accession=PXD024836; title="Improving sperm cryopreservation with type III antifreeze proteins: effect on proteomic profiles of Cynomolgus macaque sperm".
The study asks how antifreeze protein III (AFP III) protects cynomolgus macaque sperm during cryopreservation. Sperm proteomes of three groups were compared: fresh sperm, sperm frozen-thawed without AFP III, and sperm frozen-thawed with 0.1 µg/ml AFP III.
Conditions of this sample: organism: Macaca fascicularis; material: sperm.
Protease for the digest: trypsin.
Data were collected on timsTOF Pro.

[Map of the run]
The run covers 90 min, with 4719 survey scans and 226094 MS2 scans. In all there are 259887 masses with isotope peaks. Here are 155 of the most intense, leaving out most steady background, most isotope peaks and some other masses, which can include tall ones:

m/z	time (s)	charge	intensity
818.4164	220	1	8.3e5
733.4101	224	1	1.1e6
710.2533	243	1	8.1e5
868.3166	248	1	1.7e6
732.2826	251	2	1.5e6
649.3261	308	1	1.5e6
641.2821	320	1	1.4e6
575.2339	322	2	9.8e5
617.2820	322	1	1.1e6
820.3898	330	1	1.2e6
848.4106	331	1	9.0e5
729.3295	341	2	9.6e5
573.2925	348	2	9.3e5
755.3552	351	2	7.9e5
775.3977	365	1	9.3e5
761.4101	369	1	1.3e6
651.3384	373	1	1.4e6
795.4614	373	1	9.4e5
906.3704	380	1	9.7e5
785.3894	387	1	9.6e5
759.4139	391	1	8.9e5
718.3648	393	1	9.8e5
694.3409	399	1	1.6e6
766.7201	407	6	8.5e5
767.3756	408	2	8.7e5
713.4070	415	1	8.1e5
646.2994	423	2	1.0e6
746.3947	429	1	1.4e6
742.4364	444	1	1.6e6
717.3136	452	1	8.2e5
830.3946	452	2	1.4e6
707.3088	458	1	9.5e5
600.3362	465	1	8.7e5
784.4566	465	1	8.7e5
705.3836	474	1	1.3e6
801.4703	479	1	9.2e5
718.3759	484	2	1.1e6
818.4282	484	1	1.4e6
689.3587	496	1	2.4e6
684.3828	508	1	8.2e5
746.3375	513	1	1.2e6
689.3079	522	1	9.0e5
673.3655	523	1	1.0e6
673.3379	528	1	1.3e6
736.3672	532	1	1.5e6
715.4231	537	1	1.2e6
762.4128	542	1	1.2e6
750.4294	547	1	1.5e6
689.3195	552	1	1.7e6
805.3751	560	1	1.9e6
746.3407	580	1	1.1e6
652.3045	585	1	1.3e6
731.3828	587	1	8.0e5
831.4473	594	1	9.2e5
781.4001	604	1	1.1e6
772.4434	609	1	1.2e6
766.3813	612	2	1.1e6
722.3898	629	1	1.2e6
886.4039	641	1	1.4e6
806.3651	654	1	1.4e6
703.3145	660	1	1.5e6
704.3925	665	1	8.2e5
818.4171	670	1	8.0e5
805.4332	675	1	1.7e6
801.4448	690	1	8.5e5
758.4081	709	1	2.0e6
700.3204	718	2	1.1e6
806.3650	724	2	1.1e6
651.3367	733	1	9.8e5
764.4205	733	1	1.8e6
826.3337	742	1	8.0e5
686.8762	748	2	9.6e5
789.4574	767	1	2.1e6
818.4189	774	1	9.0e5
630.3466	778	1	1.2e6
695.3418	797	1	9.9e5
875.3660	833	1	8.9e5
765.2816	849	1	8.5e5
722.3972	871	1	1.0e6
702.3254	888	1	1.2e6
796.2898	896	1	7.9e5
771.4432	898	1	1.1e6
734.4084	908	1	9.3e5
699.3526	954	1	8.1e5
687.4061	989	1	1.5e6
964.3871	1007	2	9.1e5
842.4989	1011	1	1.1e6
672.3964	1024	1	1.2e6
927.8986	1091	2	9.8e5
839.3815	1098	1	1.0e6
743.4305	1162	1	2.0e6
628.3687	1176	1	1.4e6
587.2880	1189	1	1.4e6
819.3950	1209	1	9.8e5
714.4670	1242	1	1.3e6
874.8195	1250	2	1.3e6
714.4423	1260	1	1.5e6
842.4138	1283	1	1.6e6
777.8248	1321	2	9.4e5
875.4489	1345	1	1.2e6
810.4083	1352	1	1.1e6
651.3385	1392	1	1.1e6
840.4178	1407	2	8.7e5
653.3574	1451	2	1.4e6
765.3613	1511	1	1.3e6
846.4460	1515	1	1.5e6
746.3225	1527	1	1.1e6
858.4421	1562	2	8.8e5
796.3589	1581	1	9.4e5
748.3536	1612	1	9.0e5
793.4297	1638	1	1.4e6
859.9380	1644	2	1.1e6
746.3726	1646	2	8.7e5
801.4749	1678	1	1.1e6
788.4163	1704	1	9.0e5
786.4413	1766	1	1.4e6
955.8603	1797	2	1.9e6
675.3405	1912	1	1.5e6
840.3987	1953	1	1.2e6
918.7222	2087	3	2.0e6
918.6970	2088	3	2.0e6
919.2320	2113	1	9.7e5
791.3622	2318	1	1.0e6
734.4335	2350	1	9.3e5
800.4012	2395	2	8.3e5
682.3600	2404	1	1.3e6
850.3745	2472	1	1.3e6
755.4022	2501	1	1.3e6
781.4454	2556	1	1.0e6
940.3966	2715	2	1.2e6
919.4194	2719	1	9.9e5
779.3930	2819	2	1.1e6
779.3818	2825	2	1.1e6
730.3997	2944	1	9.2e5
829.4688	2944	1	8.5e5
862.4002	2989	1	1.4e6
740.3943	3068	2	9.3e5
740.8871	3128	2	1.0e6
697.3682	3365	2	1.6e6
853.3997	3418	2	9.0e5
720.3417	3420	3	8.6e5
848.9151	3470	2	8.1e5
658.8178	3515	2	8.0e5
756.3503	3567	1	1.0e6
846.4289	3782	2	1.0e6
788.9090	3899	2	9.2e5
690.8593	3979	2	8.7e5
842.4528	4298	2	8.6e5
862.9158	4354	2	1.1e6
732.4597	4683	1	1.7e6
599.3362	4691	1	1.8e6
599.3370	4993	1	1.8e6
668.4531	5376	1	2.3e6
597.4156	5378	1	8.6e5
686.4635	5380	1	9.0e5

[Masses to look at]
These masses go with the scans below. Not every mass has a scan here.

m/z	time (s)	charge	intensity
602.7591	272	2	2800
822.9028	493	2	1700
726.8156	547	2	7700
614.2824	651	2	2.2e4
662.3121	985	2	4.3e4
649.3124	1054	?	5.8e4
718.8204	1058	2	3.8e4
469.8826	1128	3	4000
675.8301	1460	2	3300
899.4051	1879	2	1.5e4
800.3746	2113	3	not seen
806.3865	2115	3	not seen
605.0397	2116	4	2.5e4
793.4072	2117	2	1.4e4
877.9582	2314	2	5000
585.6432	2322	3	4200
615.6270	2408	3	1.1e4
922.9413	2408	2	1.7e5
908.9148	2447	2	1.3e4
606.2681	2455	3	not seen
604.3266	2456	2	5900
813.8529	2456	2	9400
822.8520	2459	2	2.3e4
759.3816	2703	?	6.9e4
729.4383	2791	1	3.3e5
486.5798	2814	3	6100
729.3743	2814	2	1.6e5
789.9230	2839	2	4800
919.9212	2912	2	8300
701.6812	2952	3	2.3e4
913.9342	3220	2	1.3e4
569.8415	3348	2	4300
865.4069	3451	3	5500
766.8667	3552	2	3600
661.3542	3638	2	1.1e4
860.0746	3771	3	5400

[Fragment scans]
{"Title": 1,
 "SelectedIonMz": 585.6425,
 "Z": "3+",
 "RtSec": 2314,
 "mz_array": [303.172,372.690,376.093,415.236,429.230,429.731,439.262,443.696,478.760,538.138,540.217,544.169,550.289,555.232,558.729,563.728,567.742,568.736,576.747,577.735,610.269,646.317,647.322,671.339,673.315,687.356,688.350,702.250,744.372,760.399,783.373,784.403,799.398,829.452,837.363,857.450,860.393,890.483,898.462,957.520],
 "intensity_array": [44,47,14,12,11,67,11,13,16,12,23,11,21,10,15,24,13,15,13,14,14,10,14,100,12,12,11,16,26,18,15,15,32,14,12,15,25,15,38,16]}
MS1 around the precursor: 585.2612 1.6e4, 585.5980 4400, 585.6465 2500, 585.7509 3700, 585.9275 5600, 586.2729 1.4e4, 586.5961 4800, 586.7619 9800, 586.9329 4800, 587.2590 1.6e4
Identified fragments: 303.172 -> y2, 372.690 -> b8^2+, 429.230 -> b9^2+, 478.760 -> b10^2+, 550.289 -> b6, 671.339 -> y6, 687.356 -> b7, 744.372 -> b8, 799.398 -> y7, 857.450 -> b9, 898.462 -> y8
Suggested sequence: PPGAVQHGLVQPGVDQR
How sure: 0.99
Could also be: none in contention

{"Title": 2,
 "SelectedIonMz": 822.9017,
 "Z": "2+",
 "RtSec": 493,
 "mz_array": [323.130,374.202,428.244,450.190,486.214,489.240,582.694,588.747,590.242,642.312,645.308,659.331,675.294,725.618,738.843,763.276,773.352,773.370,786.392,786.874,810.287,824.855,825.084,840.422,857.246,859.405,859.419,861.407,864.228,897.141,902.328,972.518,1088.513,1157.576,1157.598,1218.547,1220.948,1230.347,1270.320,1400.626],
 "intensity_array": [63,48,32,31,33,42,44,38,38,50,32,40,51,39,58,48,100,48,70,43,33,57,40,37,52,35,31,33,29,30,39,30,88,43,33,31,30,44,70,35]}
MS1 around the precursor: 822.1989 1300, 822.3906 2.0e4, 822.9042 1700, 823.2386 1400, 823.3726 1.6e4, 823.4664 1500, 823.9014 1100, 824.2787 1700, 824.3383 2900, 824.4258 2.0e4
Identified fragments: 428.244 -> b4, 489.240 -> y4, 675.294 -> y6, 773.370 -> y14^2+, 786.392 -> b7, 859.419 -> y8, 1088.513 -> y10, 1400.626 -> y13-17
Suggested sequence: VKAEETQAIADDAQR
How sure: 0.90
Could also be: none in contention

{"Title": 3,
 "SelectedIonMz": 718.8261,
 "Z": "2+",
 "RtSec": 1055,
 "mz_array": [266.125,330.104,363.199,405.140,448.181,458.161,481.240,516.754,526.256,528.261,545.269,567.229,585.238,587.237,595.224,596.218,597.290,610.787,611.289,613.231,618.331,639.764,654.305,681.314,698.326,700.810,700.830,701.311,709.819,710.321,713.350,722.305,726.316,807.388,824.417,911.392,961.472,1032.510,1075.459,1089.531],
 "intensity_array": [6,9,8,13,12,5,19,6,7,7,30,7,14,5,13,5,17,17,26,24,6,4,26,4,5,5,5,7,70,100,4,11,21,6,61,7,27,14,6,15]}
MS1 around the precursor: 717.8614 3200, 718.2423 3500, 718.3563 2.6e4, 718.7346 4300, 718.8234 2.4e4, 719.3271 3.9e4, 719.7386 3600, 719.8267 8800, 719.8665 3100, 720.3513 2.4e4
Identified fragments: 405.140 -> b4, 458.161 -> b5-18, 481.240 -> y8^2+, 516.754 -> y9^2+, 526.256 -> y4, 545.269 -> y10^2+, 585.238 -> a6, 595.224 -> b6-18, 597.290 -> y5, 610.787 -> y11^2+, 613.231 -> b6, 654.305 -> y12^2+, 709.819 -> prec-18^2+, 710.321 -> prec-18^2+ isotope, 726.316 -> b7, 807.388 -> y7-17, 824.417 -> y7, 911.392 -> b9, 961.472 -> y8, 1032.510 -> y9, 1089.531 -> y10
Suggested sequence: ESMGAHLNAYSTR
How sure: 0.99
Could also be: none in contention

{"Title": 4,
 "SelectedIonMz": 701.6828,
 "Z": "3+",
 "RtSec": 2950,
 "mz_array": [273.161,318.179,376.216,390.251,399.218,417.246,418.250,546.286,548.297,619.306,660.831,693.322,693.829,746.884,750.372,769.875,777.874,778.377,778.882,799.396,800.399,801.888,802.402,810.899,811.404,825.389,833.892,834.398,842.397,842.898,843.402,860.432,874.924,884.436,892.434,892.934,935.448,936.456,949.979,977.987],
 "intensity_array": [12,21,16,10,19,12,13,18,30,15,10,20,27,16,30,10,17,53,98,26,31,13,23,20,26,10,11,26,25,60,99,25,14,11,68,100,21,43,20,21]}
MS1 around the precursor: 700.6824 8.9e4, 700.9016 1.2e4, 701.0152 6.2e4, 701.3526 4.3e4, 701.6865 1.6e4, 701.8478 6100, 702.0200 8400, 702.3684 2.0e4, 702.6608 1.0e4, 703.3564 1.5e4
Identified fragments: no assignments
Suggested sequence: unidentified

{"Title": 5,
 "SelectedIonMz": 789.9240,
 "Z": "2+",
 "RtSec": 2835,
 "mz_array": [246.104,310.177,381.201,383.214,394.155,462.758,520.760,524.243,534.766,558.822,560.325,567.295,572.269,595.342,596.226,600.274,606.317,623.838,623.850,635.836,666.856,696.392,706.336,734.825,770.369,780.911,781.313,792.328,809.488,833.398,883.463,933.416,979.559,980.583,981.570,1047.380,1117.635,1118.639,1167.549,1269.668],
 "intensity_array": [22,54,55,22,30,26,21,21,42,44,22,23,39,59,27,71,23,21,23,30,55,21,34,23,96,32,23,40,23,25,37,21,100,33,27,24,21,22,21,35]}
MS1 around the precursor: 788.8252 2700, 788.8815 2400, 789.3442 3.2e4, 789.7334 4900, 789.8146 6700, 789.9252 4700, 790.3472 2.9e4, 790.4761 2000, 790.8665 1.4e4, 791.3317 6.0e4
Identified fragments: 310.177 -> y2, 558.822 -> y10^2+, 595.342 -> y5, 600.274 -> b5, 666.856 -> y12^2+, 696.392 -> y6, 770.369 -> b7, 780.911 -> prec-18^2+, 809.488 -> y7, 883.463 -> b8, 1269.668 -> b12
Suggested sequence: VFSEHGLLTTIAYK
How sure: 0.99
Could also be: none in contention

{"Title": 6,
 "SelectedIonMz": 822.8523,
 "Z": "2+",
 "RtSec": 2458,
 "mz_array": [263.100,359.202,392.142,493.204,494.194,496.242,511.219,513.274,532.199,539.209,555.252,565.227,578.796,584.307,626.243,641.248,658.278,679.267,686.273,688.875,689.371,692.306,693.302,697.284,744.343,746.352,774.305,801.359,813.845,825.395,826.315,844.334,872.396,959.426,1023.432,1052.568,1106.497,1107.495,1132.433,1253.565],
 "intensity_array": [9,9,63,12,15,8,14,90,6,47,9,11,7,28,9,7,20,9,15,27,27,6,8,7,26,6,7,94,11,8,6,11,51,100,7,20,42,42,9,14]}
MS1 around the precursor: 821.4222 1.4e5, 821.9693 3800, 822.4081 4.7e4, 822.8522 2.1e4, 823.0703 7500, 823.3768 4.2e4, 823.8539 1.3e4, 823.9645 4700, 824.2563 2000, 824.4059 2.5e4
Identified fragments: 263.100 -> b2, 359.202 -> y3, 392.142 -> b3, 496.242 -> y5-17, 513.274 -> y5, 539.209 -> b4, 584.307 -> y6, 658.278 -> a5, 686.273 -> b5, 744.343 -> y7, 801.359 -> y8, 813.845 -> prec-18^2+, 844.334 -> b7, 872.396 -> y9, 959.426 -> y10, 1106.497 -> y11, 1107.495 -> y11 isotope, 1132.433 -> b10, 1253.565 -> y12
Suggested sequence: FDEFFSAGC[+57.0215]APGSPR
How sure: 0.99
Could also be: none in contention

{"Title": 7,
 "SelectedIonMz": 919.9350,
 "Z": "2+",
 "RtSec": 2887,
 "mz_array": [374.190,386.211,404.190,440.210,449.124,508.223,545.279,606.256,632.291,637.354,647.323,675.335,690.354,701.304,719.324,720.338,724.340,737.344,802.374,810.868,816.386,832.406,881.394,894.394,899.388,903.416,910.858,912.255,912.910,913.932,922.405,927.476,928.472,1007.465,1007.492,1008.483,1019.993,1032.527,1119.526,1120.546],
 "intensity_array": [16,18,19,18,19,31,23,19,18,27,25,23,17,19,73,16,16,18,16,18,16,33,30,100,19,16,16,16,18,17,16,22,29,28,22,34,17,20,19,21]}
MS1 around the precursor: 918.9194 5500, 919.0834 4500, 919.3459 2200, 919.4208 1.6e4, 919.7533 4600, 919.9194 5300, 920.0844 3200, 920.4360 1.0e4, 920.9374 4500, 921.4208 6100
Identified fragments: 647.323 -> y6, 701.304 -> b6-18, 719.324 -> b6, 810.868 -> y14-18^2+, 832.406 -> b7, 894.394 -> y8, 927.476 -> b8-18, 1007.492 -> y9, 1032.527 -> b9, 1120.546 -> y10
Suggested sequence: SILEM[+15.9949]EIISC[+57.0215]GNITDK
How sure: 0.90
Could also be: none in contention

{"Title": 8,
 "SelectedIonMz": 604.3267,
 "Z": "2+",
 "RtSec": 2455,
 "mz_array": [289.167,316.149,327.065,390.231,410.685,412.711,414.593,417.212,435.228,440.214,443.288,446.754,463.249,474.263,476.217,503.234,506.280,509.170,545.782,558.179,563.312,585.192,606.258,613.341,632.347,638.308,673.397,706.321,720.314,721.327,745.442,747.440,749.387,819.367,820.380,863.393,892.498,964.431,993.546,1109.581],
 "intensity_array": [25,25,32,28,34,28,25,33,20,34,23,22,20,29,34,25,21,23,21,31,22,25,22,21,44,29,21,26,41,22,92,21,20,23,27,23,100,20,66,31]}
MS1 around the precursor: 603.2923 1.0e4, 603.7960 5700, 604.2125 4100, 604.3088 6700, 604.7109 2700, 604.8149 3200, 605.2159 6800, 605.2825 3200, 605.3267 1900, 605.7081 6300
Identified fragments: 316.149 -> b3, 446.754 -> y7^2+, 545.782 -> y9-18^2+, 632.347 -> y5, 745.442 -> y6, 820.380 -> b7, 892.498 -> y7, 993.546 -> y8
Suggested sequence: VDTFLEDIKK
How sure: 0.55
Could also be: something unlisted - 0.45

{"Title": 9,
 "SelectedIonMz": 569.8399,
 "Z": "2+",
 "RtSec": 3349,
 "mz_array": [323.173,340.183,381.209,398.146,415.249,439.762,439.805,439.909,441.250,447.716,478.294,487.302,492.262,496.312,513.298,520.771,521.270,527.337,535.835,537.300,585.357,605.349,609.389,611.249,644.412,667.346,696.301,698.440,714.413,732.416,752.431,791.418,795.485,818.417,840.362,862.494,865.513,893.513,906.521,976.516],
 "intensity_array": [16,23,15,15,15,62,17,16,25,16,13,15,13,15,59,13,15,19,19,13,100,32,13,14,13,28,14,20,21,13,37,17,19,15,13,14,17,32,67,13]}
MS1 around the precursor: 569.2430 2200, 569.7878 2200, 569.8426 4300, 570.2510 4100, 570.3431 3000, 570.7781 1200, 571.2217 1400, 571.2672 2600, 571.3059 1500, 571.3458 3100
Identified fragments: 340.183 -> internal LPE, 439.762 -> y8^2+, 441.250 -> b4, 513.298 -> y9^2+, 585.357 -> y5, 698.440 -> y6, 795.485 -> y7, 865.513 -> a8, 893.513 -> b8
Suggested sequence: LFT[-18.0106]PLPEIVK
How sure: 0.90
Could also be: none in contention

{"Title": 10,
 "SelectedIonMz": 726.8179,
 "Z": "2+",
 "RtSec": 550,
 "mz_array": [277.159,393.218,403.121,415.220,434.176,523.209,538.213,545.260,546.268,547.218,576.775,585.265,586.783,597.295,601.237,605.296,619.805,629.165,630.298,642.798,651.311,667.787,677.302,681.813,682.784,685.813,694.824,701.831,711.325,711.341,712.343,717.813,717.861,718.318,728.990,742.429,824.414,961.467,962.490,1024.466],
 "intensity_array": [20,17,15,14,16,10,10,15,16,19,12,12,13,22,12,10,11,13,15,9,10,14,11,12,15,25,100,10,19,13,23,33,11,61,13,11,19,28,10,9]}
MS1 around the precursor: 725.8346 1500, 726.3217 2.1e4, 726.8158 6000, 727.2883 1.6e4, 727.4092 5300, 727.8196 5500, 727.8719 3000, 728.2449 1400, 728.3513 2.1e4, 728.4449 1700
Relative to scan 3, this peptide measures about 15.98 Da heavier. The peaks in common include that scan's y5, y7 and y8.
Identified fragments: 403.121 -> b4-18, 597.295 -> y5, 711.341 -> y6, 717.813 -> prec-18^2+, 718.318 -> prec-17^2+, 824.414 -> y7, 961.467 -> y8
Suggested sequence: ESM[+15.9949]GAHLNAYSTR
How sure: 0.50
Could also be: something unlisted - 0.50

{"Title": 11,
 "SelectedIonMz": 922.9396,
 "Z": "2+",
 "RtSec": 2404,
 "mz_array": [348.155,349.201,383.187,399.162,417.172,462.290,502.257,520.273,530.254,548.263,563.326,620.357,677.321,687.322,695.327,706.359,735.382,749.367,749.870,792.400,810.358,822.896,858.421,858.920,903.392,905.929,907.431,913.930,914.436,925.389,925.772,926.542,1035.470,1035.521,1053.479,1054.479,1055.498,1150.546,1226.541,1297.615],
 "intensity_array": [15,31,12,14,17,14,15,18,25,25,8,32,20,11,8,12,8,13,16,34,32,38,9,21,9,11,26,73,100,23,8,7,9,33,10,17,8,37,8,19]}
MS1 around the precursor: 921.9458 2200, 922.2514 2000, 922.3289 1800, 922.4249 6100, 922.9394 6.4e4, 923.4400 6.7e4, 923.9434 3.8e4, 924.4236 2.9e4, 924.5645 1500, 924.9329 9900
Identified fragments: 348.155 -> b3, 349.201 -> y3, 417.172 -> b4-18, 462.290 -> y4, 520.273 -> a5, 530.254 -> b5-18, 548.263 -> b5, 620.357 -> y6, 677.321 -> b6-18, 695.327 -> b6, 735.382 -> y7, 749.367 -> y14^2+, 749.870 -> y14^2+ isotope, 792.400 -> y8, 810.358 -> b7, 822.896 -> y15^2+, 858.421 -> y16^2+, 907.431 -> y9, 913.930 -> prec-18^2+, 914.436 -> prec-17^2+, 1035.470 -> b9-18, 1035.521 -> y10, 1053.479 -> b9, 1150.546 -> y11, 1297.615 -> y12
Suggested sequence: EAFSLFDKDGDGTITTK
How sure: 0.99
Could also be: none in contention

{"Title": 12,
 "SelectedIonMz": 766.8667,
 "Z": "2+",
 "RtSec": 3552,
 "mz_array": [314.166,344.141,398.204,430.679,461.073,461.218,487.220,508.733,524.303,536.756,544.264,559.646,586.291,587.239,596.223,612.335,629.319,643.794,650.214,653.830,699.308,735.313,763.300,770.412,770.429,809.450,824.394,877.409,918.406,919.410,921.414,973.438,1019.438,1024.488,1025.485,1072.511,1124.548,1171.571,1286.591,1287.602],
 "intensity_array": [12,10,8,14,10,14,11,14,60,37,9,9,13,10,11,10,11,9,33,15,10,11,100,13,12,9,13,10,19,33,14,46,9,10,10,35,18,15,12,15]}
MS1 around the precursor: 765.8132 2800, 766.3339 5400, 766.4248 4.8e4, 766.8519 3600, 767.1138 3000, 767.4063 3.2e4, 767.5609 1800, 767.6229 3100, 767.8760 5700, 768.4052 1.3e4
Identified fragments: 314.166 -> internal VVD, 344.141 -> y3-18, 430.679 -> b7^2+, 461.218 -> y4, 487.220 -> b8^2+, 524.303 -> internal PLVVD, 536.756 -> b9^2+, 586.291 -> b10^2+, 643.794 -> b11^2+, 650.214 -> b5, 699.308 -> b6-64, 763.300 -> b6, 770.429 -> y7, 973.438 -> b8, 1072.511 -> b9, 1171.571 -> b10, 1286.591 -> b11, 1287.602 -> b11 isotope
Suggested sequence: HSDYM[+15.9949]IPLVVDVE
How sure: 0.90
Could also be: none in contention

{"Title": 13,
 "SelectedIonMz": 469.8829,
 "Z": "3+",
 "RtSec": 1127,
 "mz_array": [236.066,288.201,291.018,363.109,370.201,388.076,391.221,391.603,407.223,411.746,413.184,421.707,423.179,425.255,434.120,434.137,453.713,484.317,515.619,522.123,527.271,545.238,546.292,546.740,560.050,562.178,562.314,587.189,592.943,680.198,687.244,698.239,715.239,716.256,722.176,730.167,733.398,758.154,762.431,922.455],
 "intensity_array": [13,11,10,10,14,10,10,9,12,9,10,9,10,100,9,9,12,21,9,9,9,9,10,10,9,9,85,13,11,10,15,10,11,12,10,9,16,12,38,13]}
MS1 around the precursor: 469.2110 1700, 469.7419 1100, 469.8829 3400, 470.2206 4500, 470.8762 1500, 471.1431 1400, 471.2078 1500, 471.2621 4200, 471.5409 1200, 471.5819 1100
Identified fragments: 288.201 -> y2, 425.255 -> y3, 562.314 -> y4, 715.239 -> b6-18, 762.431 -> y6, 922.455 -> y7
Suggested sequence: QQDNC[+57.0215]SLHHLR
How sure: 0.99
Could also be: none in contention

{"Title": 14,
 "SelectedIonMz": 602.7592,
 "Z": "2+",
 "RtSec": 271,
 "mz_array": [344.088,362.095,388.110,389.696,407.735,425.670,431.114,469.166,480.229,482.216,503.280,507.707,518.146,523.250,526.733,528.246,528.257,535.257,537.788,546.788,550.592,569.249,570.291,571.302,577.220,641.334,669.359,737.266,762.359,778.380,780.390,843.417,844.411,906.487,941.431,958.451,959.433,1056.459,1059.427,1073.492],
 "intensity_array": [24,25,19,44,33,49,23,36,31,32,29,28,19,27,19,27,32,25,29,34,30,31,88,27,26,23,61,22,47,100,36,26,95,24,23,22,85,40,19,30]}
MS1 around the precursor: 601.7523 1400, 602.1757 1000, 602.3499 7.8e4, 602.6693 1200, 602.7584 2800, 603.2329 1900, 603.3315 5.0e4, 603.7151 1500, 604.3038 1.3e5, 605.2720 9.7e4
Identified fragments: 344.088 -> b3-18, 362.095 -> b3, 431.114 -> b4-18, 518.146 -> b5-18, 528.246 -> y10-18^2+, 570.291 -> y5, 669.359 -> y6, 843.417 -> y8, 941.431 -> y9-17, 958.451 -> y9, 1056.459 -> y10-17, 1073.492 -> y10
Suggested sequence: MDDSSVTGHQK
How sure: 0.99
Could also be: none in contention

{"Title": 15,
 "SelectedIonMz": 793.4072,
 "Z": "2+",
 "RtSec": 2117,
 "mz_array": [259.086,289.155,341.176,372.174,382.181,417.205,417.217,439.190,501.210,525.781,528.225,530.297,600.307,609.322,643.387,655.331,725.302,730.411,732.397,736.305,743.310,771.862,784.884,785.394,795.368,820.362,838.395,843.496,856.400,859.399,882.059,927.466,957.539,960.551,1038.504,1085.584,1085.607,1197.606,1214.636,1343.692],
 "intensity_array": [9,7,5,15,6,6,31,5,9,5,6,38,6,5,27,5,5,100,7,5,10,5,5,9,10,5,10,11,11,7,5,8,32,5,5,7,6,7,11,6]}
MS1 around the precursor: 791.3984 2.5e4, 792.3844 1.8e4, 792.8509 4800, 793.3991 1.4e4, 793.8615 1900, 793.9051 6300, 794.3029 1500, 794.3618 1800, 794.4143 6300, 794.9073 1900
Identified fragments: 289.155 -> y2, 372.174 -> b3, 417.217 -> y3, 501.210 -> b4, 530.297 -> y4, 643.387 -> y5, 725.302 -> b6-18, 730.411 -> y6, 743.310 -> b6, 784.884 -> prec-17^2+, 838.395 -> b7-18, 843.496 -> y7, 856.400 -> b7, 957.539 -> y8, 1038.504 -> b9-18, 1085.607 -> y9, 1197.606 -> y10-17, 1214.636 -> y10, 1343.692 -> y11
Suggested sequence: ELEEQNLSLIQNR
How sure: 0.99
Could also be: none in contention

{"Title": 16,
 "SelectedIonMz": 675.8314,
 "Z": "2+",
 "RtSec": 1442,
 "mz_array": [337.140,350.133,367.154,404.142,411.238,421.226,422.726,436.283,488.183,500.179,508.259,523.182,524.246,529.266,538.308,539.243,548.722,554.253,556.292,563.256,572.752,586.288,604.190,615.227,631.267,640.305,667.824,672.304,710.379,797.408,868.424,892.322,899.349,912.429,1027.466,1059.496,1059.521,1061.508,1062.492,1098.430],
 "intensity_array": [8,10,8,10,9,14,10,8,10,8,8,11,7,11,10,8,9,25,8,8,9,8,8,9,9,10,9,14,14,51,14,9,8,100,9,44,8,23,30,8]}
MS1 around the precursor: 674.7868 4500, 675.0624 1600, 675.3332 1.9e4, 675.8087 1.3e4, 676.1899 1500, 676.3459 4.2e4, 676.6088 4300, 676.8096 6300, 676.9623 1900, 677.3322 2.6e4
Identified fragments: 350.133 -> internal FN[+0.9840]S, 411.238 -> a3, 421.226 -> b3-18, 554.253 -> b4, 710.379 -> y6, 797.408 -> y7, 912.429 -> y8, 1059.521 -> y9
Suggested sequence: KYFN[+0.9840]SYTLTGR
How sure: 0.85
Could also be: something unlisted - 0.15

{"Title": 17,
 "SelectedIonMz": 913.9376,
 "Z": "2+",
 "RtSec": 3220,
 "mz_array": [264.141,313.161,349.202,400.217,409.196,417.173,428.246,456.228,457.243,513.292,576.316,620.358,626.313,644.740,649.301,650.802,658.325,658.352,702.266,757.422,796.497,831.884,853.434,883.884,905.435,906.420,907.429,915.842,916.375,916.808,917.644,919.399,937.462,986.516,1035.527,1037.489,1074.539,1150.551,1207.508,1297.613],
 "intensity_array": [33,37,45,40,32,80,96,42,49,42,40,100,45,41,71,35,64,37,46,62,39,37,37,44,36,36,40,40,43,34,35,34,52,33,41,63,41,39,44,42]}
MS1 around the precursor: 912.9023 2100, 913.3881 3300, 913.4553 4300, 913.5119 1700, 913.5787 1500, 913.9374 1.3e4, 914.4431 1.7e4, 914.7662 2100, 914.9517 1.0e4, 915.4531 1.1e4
Identified fragments: no assignments
Suggested sequence: unknown

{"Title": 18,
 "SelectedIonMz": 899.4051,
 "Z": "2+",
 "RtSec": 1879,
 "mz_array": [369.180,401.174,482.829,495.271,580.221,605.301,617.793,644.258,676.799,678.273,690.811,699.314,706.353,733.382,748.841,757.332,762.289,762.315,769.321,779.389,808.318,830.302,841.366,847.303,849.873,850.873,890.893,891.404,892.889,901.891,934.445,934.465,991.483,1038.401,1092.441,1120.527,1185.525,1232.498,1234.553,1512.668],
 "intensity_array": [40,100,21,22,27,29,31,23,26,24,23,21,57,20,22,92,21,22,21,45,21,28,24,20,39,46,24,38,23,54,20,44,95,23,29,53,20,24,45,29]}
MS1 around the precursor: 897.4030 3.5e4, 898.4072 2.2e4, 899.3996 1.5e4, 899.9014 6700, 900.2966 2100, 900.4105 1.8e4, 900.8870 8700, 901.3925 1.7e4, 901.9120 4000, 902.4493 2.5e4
Identified fragments: 369.180 -> y4, 401.174 -> b3, 605.301 -> y6, 617.793 -> y12^2+, 678.273 -> b5, 690.811 -> y13-17^2+, 699.314 -> y13^2+, 706.353 -> y7, 841.366 -> y15-17^2+, 847.303 -> b7-17, 849.873 -> y15^2+, 890.893 -> prec-17^2+, 934.465 -> y9, 991.483 -> y10, 1092.441 -> b9, 1120.527 -> y11, 1234.553 -> y12, 1512.668 -> y14
Suggested sequence: VWDYNEGEVTHVGVGH
How sure: 0.99
Could also be: none in contention

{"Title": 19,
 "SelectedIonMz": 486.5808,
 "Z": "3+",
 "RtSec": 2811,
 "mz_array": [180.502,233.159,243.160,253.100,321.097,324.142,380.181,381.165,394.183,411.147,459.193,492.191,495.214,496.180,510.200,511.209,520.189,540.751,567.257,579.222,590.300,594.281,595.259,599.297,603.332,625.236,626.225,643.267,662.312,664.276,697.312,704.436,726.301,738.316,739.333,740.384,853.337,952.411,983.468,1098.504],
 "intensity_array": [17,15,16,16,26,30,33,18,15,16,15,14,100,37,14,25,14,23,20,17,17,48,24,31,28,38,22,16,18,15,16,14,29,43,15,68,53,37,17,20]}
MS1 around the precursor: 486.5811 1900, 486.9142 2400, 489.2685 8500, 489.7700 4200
Identified fragments: 540.751 -> y9-18^2+, 590.300 -> y10-18^2+, 599.297 -> y10^2+, 603.332 -> y5, 740.384 -> y6, 1098.504 -> y9
Suggested sequence: FIVDGWHEIDVK
How sure: 0.90
Could also be: none in contention

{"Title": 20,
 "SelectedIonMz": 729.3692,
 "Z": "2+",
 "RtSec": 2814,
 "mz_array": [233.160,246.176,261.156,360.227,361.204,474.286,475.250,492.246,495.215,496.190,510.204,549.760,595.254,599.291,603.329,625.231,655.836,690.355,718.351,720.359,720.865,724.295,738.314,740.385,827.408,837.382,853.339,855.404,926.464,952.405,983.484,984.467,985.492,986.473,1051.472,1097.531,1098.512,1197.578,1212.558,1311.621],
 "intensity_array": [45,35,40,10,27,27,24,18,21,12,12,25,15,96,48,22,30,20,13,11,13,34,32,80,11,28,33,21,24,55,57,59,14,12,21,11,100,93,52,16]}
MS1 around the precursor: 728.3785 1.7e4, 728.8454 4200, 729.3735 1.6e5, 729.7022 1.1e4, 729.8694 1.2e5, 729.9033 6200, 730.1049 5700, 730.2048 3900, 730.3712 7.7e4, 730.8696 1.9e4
The same neutral mass as scan 19, in a different charge state and at about the same time. Shared peaks include scan 19's y5, y6, y9 and y10^2+.
Identified fragments: 233.160 -> a2, 246.176 -> y2, 261.156 -> b2, 360.227 -> b3, 361.204 -> y3, 474.286 -> y4, 475.250 -> b4, 492.246 -> y8^2+, 495.215 -> internal HEID, 496.190 -> internal DGWH, 510.204 -> internal GWHE, 549.760 -> y9^2+, 599.291 -> y10^2+, 603.329 -> y5, 655.836 -> y11^2+, 690.355 -> a6, 718.351 -> b6, 720.359 -> prec-18^2+, 720.865 -> prec-18^2+ isotope, 740.385 -> y6, 827.408 -> a7, 855.404 -> b7, 926.464 -> y7, 983.484 -> y8, 1097.531 -> b9, 1098.512 -> y9, 1197.578 -> y10, 1212.558 -> b10, 1311.621 -> b11
Suggested sequence: FIVDGWHEIDVK
How sure: 0.99
Could also be: none in contention

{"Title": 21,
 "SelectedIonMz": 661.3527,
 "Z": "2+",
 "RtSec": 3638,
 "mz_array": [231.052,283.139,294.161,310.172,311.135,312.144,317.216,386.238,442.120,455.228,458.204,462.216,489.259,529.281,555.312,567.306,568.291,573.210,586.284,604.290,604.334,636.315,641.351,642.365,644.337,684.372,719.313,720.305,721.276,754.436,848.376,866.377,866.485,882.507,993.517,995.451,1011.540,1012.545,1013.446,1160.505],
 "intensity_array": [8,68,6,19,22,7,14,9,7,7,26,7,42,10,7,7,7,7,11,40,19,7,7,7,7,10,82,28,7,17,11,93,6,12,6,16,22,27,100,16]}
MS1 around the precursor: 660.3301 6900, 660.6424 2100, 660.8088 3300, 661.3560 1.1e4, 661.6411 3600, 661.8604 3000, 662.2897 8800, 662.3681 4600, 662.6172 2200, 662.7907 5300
Identified fragments: 310.172 -> y2, 604.334 -> y10^2+, 641.351 -> y5, 754.436 -> y6, 882.507 -> y7, 993.517 -> y8-18, 1011.540 -> y8, 1012.545 -> b9
Suggested sequence: NPVEQLLFAYK
How sure: 0.90
Could also be: none in contention

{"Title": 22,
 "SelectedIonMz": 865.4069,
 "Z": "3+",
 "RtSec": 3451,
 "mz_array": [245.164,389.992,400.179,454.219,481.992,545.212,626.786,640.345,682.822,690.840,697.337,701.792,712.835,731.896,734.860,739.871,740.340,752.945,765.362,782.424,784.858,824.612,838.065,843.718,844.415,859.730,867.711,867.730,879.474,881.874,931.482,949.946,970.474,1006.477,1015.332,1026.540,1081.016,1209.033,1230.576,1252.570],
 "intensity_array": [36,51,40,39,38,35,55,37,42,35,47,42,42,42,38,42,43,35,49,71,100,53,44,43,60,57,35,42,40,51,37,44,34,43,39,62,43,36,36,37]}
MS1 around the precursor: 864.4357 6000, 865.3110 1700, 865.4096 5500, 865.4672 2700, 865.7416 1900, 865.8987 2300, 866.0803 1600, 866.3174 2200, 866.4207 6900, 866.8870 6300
Identified fragments: 454.219 -> b8^2+, 682.822 -> b12^2+, 784.858 -> b14^2+, 844.415 -> y15^2+, 859.730 -> prec-17^3+, 879.474 -> y8, 1026.540 -> y9, 1230.576 -> y11
Suggested sequence: TPGTWNHITDQIGM[+15.9949]FSYTGLNPK
How sure: 0.60
Could also be: something unlisted - 0.40

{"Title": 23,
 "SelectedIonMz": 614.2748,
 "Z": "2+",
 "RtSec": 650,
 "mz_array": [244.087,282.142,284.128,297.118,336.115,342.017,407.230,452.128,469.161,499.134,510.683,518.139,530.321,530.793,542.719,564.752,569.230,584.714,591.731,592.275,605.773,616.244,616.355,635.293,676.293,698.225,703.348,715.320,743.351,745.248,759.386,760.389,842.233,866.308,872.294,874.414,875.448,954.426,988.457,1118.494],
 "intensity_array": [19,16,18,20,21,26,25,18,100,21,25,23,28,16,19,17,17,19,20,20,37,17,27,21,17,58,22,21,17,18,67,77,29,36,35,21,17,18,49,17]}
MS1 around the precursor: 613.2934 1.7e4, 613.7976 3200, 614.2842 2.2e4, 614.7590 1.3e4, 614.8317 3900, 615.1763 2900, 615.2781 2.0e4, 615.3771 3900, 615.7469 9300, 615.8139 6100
Identified fragments: 297.118 -> b3, 452.128 -> b5-17, 469.161 -> b5, 530.321 -> y4, 698.225 -> b7, 759.386 -> y6, 874.414 -> y7, 988.457 -> y9
Suggested sequence: QE[-18.0106]GGDNDLIER
How sure: 0.90
Could also be: none in contention

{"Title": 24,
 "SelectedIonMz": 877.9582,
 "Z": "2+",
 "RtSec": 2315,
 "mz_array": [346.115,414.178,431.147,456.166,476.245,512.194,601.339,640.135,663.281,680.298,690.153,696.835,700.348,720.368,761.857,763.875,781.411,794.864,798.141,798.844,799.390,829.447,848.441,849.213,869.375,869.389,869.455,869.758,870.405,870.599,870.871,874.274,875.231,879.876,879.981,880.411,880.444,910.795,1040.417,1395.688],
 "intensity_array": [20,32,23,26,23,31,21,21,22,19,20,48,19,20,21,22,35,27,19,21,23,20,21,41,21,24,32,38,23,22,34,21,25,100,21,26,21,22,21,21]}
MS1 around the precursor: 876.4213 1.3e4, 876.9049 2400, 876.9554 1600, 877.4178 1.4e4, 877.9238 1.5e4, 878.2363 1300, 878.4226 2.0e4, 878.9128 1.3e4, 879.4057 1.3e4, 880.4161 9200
Identified fragments: 799.390 -> y7, 829.447 -> y16^2+, 869.455 -> prec-17^2+
Suggested sequence: PPGAVQHGLVQPGVDQR
How sure: 0.45
Could also be: something unlisted - 0.55

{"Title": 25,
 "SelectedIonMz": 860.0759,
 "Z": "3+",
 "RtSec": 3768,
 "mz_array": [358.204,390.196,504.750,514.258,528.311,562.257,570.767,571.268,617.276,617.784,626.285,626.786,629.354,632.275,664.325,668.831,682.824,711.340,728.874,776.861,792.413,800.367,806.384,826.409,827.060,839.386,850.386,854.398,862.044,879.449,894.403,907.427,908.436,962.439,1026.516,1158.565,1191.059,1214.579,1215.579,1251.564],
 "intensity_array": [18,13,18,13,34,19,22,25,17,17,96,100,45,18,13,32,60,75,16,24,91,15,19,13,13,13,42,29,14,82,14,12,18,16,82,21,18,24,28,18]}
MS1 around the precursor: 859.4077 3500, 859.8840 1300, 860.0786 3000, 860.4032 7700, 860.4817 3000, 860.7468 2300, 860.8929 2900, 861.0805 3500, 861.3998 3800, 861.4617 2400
Identified fragments: 358.204 -> y3, 504.750 -> b9^2+, 528.311 -> y5, 562.257 -> b10^2+, 570.767 -> y10-17^2+, 571.268 -> y10-17^2+ isotope, 617.276 -> b11-18^2+, 617.784 -> b11-17^2+, 626.285 -> b11^2+, 626.786 -> b11^2+ isotope, 629.354 -> y6, 664.325 -> y12^2+, 682.824 -> b12^2+, 711.340 -> b13^2+, 776.861 -> b14^2+, 792.413 -> y7, 850.386 -> b15^2+, 854.398 -> prec-17^3+, 879.449 -> y8, 907.427 -> b8, 1026.516 -> y9, 1214.579 -> y11, 1215.579 -> y11 isotope, 1251.564 -> b11
Suggested sequence: TPGTWNHITDQIGMFSYTGLNPK
How sure: 0.99
Could also be: none in contention

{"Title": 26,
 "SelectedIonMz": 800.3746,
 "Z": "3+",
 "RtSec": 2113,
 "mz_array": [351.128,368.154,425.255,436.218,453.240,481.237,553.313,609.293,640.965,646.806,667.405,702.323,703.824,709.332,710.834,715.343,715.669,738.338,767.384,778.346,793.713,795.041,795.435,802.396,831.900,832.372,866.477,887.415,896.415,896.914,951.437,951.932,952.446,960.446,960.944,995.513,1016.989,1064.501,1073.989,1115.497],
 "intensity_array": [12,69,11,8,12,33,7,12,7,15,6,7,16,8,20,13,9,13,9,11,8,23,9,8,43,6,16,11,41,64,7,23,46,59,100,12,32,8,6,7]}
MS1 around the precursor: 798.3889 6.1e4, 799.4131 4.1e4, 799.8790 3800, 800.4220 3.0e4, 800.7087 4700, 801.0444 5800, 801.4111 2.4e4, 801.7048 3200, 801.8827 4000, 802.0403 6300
Identified fragments: no assignments
Suggested sequence: not identified

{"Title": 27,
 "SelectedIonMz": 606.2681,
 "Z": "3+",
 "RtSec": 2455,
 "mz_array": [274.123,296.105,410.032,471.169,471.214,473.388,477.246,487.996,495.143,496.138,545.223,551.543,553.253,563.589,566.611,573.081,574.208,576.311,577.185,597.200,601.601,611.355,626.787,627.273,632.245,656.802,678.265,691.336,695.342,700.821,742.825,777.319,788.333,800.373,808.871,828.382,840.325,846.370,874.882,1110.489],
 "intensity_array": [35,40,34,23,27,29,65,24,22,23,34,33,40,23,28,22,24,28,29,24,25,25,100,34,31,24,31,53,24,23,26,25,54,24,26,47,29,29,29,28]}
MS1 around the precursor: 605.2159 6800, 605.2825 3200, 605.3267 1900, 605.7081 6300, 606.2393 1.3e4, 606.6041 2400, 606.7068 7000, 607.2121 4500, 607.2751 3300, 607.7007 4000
Identified fragments: 471.169 -> internal C[+57.0215]YF, 477.246 -> y4, 553.253 -> y9^2+, 563.589 -> y13^3+, 576.311 -> y5, 626.787 -> y10^2+, 691.336 -> y6, 788.333 -> y12^2+
Suggested sequence: AGLC[+57.0215]YFNYHDVGIC[+57.0215]K
How sure: 0.90
Could also be: none in contention

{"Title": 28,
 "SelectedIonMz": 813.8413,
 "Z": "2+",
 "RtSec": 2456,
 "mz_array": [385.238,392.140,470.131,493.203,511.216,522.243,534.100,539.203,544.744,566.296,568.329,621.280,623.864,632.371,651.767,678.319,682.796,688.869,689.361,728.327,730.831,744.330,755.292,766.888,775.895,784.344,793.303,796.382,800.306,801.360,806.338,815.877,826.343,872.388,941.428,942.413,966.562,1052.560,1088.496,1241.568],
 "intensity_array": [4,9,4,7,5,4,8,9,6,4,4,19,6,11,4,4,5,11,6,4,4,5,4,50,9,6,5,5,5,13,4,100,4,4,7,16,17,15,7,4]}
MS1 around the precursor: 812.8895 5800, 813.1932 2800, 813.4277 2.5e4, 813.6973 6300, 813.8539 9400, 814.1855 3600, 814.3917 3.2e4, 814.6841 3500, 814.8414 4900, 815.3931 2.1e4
Identified fragments: 392.140 -> b3, 511.216 -> a4, 539.203 -> b4, 544.744 -> y11^2+, 566.296 -> y6-18, 682.796 -> y13^2+, 744.330 -> y7, 755.292 -> b6, 784.344 -> y8-17, 801.360 -> y8, 826.343 -> b7, 872.388 -> y9, 941.428 -> y10, 1088.496 -> y11
Suggested sequence: FDEFFS[-18.0106]AGC[+57.0215]APGSPR
How sure: 0.40
Could also be: something unlisted - 0.60

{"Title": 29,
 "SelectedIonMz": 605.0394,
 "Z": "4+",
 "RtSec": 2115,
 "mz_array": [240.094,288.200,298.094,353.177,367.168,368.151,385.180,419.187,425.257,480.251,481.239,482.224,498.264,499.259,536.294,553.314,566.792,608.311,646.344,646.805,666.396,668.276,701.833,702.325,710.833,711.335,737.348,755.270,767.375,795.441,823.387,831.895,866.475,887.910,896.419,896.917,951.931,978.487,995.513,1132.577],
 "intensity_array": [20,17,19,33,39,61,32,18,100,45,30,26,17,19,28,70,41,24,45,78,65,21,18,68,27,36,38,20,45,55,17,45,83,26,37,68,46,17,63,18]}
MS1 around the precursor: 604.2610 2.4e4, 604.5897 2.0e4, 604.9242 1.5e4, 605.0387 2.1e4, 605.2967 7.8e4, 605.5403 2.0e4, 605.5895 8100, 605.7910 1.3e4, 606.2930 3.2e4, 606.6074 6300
Identified fragments: 240.094 -> b2-17, 288.200 -> y2, 298.094 -> internal C[+57.0215]H, 367.168 -> b3-18, 368.151 -> b3-17, 385.180 -> b3, 425.257 -> y3, 480.251 -> b4-18, 481.239 -> b4-17, 498.264 -> b4, 536.294 -> y4-17, 553.314 -> y4, 566.792 -> y9^2+, 608.311 -> b5-18, 646.805 -> y10^2+, 666.396 -> y5, 701.833 -> y11-18^2+, 702.325 -> y11-17^2+, 710.833 -> y11^2+, 711.335 -> y11^2+ isotope, 737.348 -> b6-18, 767.375 -> y12^2+, 795.441 -> y6, 823.387 -> y13-17^2+, 831.895 -> y13^2+, 866.475 -> y7, 887.910 -> y14-17^2+, 896.419 -> y14^2+, 896.917 -> y14^2+ isotope, 951.931 -> y15-17^2+, 978.487 -> y8-17, 995.513 -> y8, 1132.577 -> y9
Suggested sequence: QQQLQEELQC[+57.0215]HEAELQHLR
How sure: 0.99
Could also be: none in contention

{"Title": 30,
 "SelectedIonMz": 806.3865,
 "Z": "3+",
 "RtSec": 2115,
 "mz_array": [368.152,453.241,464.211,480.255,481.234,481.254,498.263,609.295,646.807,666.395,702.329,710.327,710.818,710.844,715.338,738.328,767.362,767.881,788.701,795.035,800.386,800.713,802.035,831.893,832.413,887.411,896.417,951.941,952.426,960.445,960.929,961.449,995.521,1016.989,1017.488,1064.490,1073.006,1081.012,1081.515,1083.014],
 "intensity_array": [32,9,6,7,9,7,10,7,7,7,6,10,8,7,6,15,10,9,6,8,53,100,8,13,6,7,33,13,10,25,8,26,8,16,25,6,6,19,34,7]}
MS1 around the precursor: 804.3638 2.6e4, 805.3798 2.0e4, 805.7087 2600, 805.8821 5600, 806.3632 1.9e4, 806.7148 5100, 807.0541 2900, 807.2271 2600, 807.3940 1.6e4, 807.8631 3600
Same neutral mass as scan 29, in a different charge state and at about the same time. Shared peaks include scan 29's b4, y5, y8, y10^2+, y11^2+, y13^2+ and y14^2+.
Identified fragments: 368.152 -> b3-17, 480.255 -> b4-18, 481.234 -> b4-17, 498.263 -> b4, 609.295 -> b5-17, 646.807 -> y10^2+, 666.395 -> y5, 702.329 -> y11-17^2+, 710.844 -> y11^2+, 738.328 -> b6-17, 800.386 -> prec-18^3+, 800.713 -> prec-17^3+, 831.893 -> y13^2+, 887.411 -> y14-18^2+, 896.417 -> y14^2+, 951.941 -> y15-17^2+, 960.445 -> y15^2+, 995.521 -> y8, 1016.989 -> y16^2+, 1017.488 -> y16^2+ isotope, 1081.012 -> y17^2+, 1081.515 -> y17^2+ isotope
Suggested sequence: QQQLQEELQC[+57.0215]HEAELQHLR
How sure: 0.99
Could also be: none in contention

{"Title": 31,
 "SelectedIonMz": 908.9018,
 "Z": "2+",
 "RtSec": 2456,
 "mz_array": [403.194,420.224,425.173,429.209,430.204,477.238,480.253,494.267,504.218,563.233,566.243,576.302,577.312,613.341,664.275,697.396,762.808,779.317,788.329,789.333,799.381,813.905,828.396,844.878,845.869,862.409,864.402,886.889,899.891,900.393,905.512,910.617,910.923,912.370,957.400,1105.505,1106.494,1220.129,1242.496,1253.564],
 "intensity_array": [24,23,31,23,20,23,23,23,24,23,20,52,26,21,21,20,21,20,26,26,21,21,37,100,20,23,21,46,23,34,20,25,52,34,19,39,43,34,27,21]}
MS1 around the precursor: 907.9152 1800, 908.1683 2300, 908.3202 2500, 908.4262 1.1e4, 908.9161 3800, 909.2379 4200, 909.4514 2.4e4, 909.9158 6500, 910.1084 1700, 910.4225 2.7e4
The same neutral mass as scan 27, at another charge and at about the same time. Shared peaks include scan 27's y4, y5 and y12^2+.
Identified fragments: 403.194 -> y3-17, 420.224 -> y3, 477.238 -> y4, 576.302 -> y5, 779.317 -> y12-18^2+, 788.329 -> y12^2+, 828.396 -> y7, 844.878 -> y13^2+, 899.891 -> prec-18^2+, 900.393 -> prec-17^2+, 1105.505 -> y9
Suggested sequence: AGLC[+57.0215]YFNYHDVGIC[+57.0215]K
How sure: 0.75
Could also be: something unlisted - 0.25

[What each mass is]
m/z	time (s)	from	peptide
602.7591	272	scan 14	MDDSSVTGHQK
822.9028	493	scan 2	VKAEETQAIADDAQR
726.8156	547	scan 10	ESM[+15.9949]GAHLNAYSTR (uncertain)
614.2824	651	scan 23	QE[-18.0106]GGDNDLIER
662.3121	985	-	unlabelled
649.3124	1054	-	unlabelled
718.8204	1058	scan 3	ESMGAHLNAYSTR
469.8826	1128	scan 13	QQDNC[+57.0215]SLHHLR
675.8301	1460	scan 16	KYFN[+0.9840]SYTLTGR
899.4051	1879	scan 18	VWDYNEGEVTHVGVGH
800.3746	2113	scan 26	unlabelled
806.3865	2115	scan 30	QQQLQEELQC[+57.0215]HEAELQHLR
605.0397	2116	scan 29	QQQLQEELQC[+57.0215]HEAELQHLR
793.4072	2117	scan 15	ELEEQNLSLIQNR
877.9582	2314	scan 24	PPGAVQHGLVQPGVDQR (only a guess)
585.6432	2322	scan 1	PPGAVQHGLVQPGVDQR
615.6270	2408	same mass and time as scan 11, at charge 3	EAFSLFDKDGDGTITTK
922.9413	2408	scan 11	EAFSLFDKDGDGTITTK
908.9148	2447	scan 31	AGLC[+57.0215]YFNYHDVGIC[+57.0215]K (uncertain)
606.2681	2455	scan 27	AGLC[+57.0215]YFNYHDVGIC[+57.0215]K
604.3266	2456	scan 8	VDTFLEDIKK (uncertain)
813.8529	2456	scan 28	FDEFFS[-18.0106]AGC[+57.0215]APGSPR (only a guess)
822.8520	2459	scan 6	FDEFFSAGC[+57.0215]APGSPR
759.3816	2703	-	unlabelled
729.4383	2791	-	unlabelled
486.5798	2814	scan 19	FIVDGWHEIDVK
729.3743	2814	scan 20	FIVDGWHEIDVK
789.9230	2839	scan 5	VFSEHGLLTTIAYK
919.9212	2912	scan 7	SILEM[+15.9949]EIISC[+57.0215]GNITDK
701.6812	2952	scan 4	unlabelled
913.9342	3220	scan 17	unlabelled
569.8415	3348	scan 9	LFT[-18.0106]PLPEIVK
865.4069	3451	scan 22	TPGTWNHITDQIGM[+15.9949]FSYTGLNPK (uncertain)
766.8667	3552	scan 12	HSDYM[+15.9949]IPLVVDVE
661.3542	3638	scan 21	NPVEQLLFAYK
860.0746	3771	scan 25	TPGTWNHITDQIGMFSYTGLNPK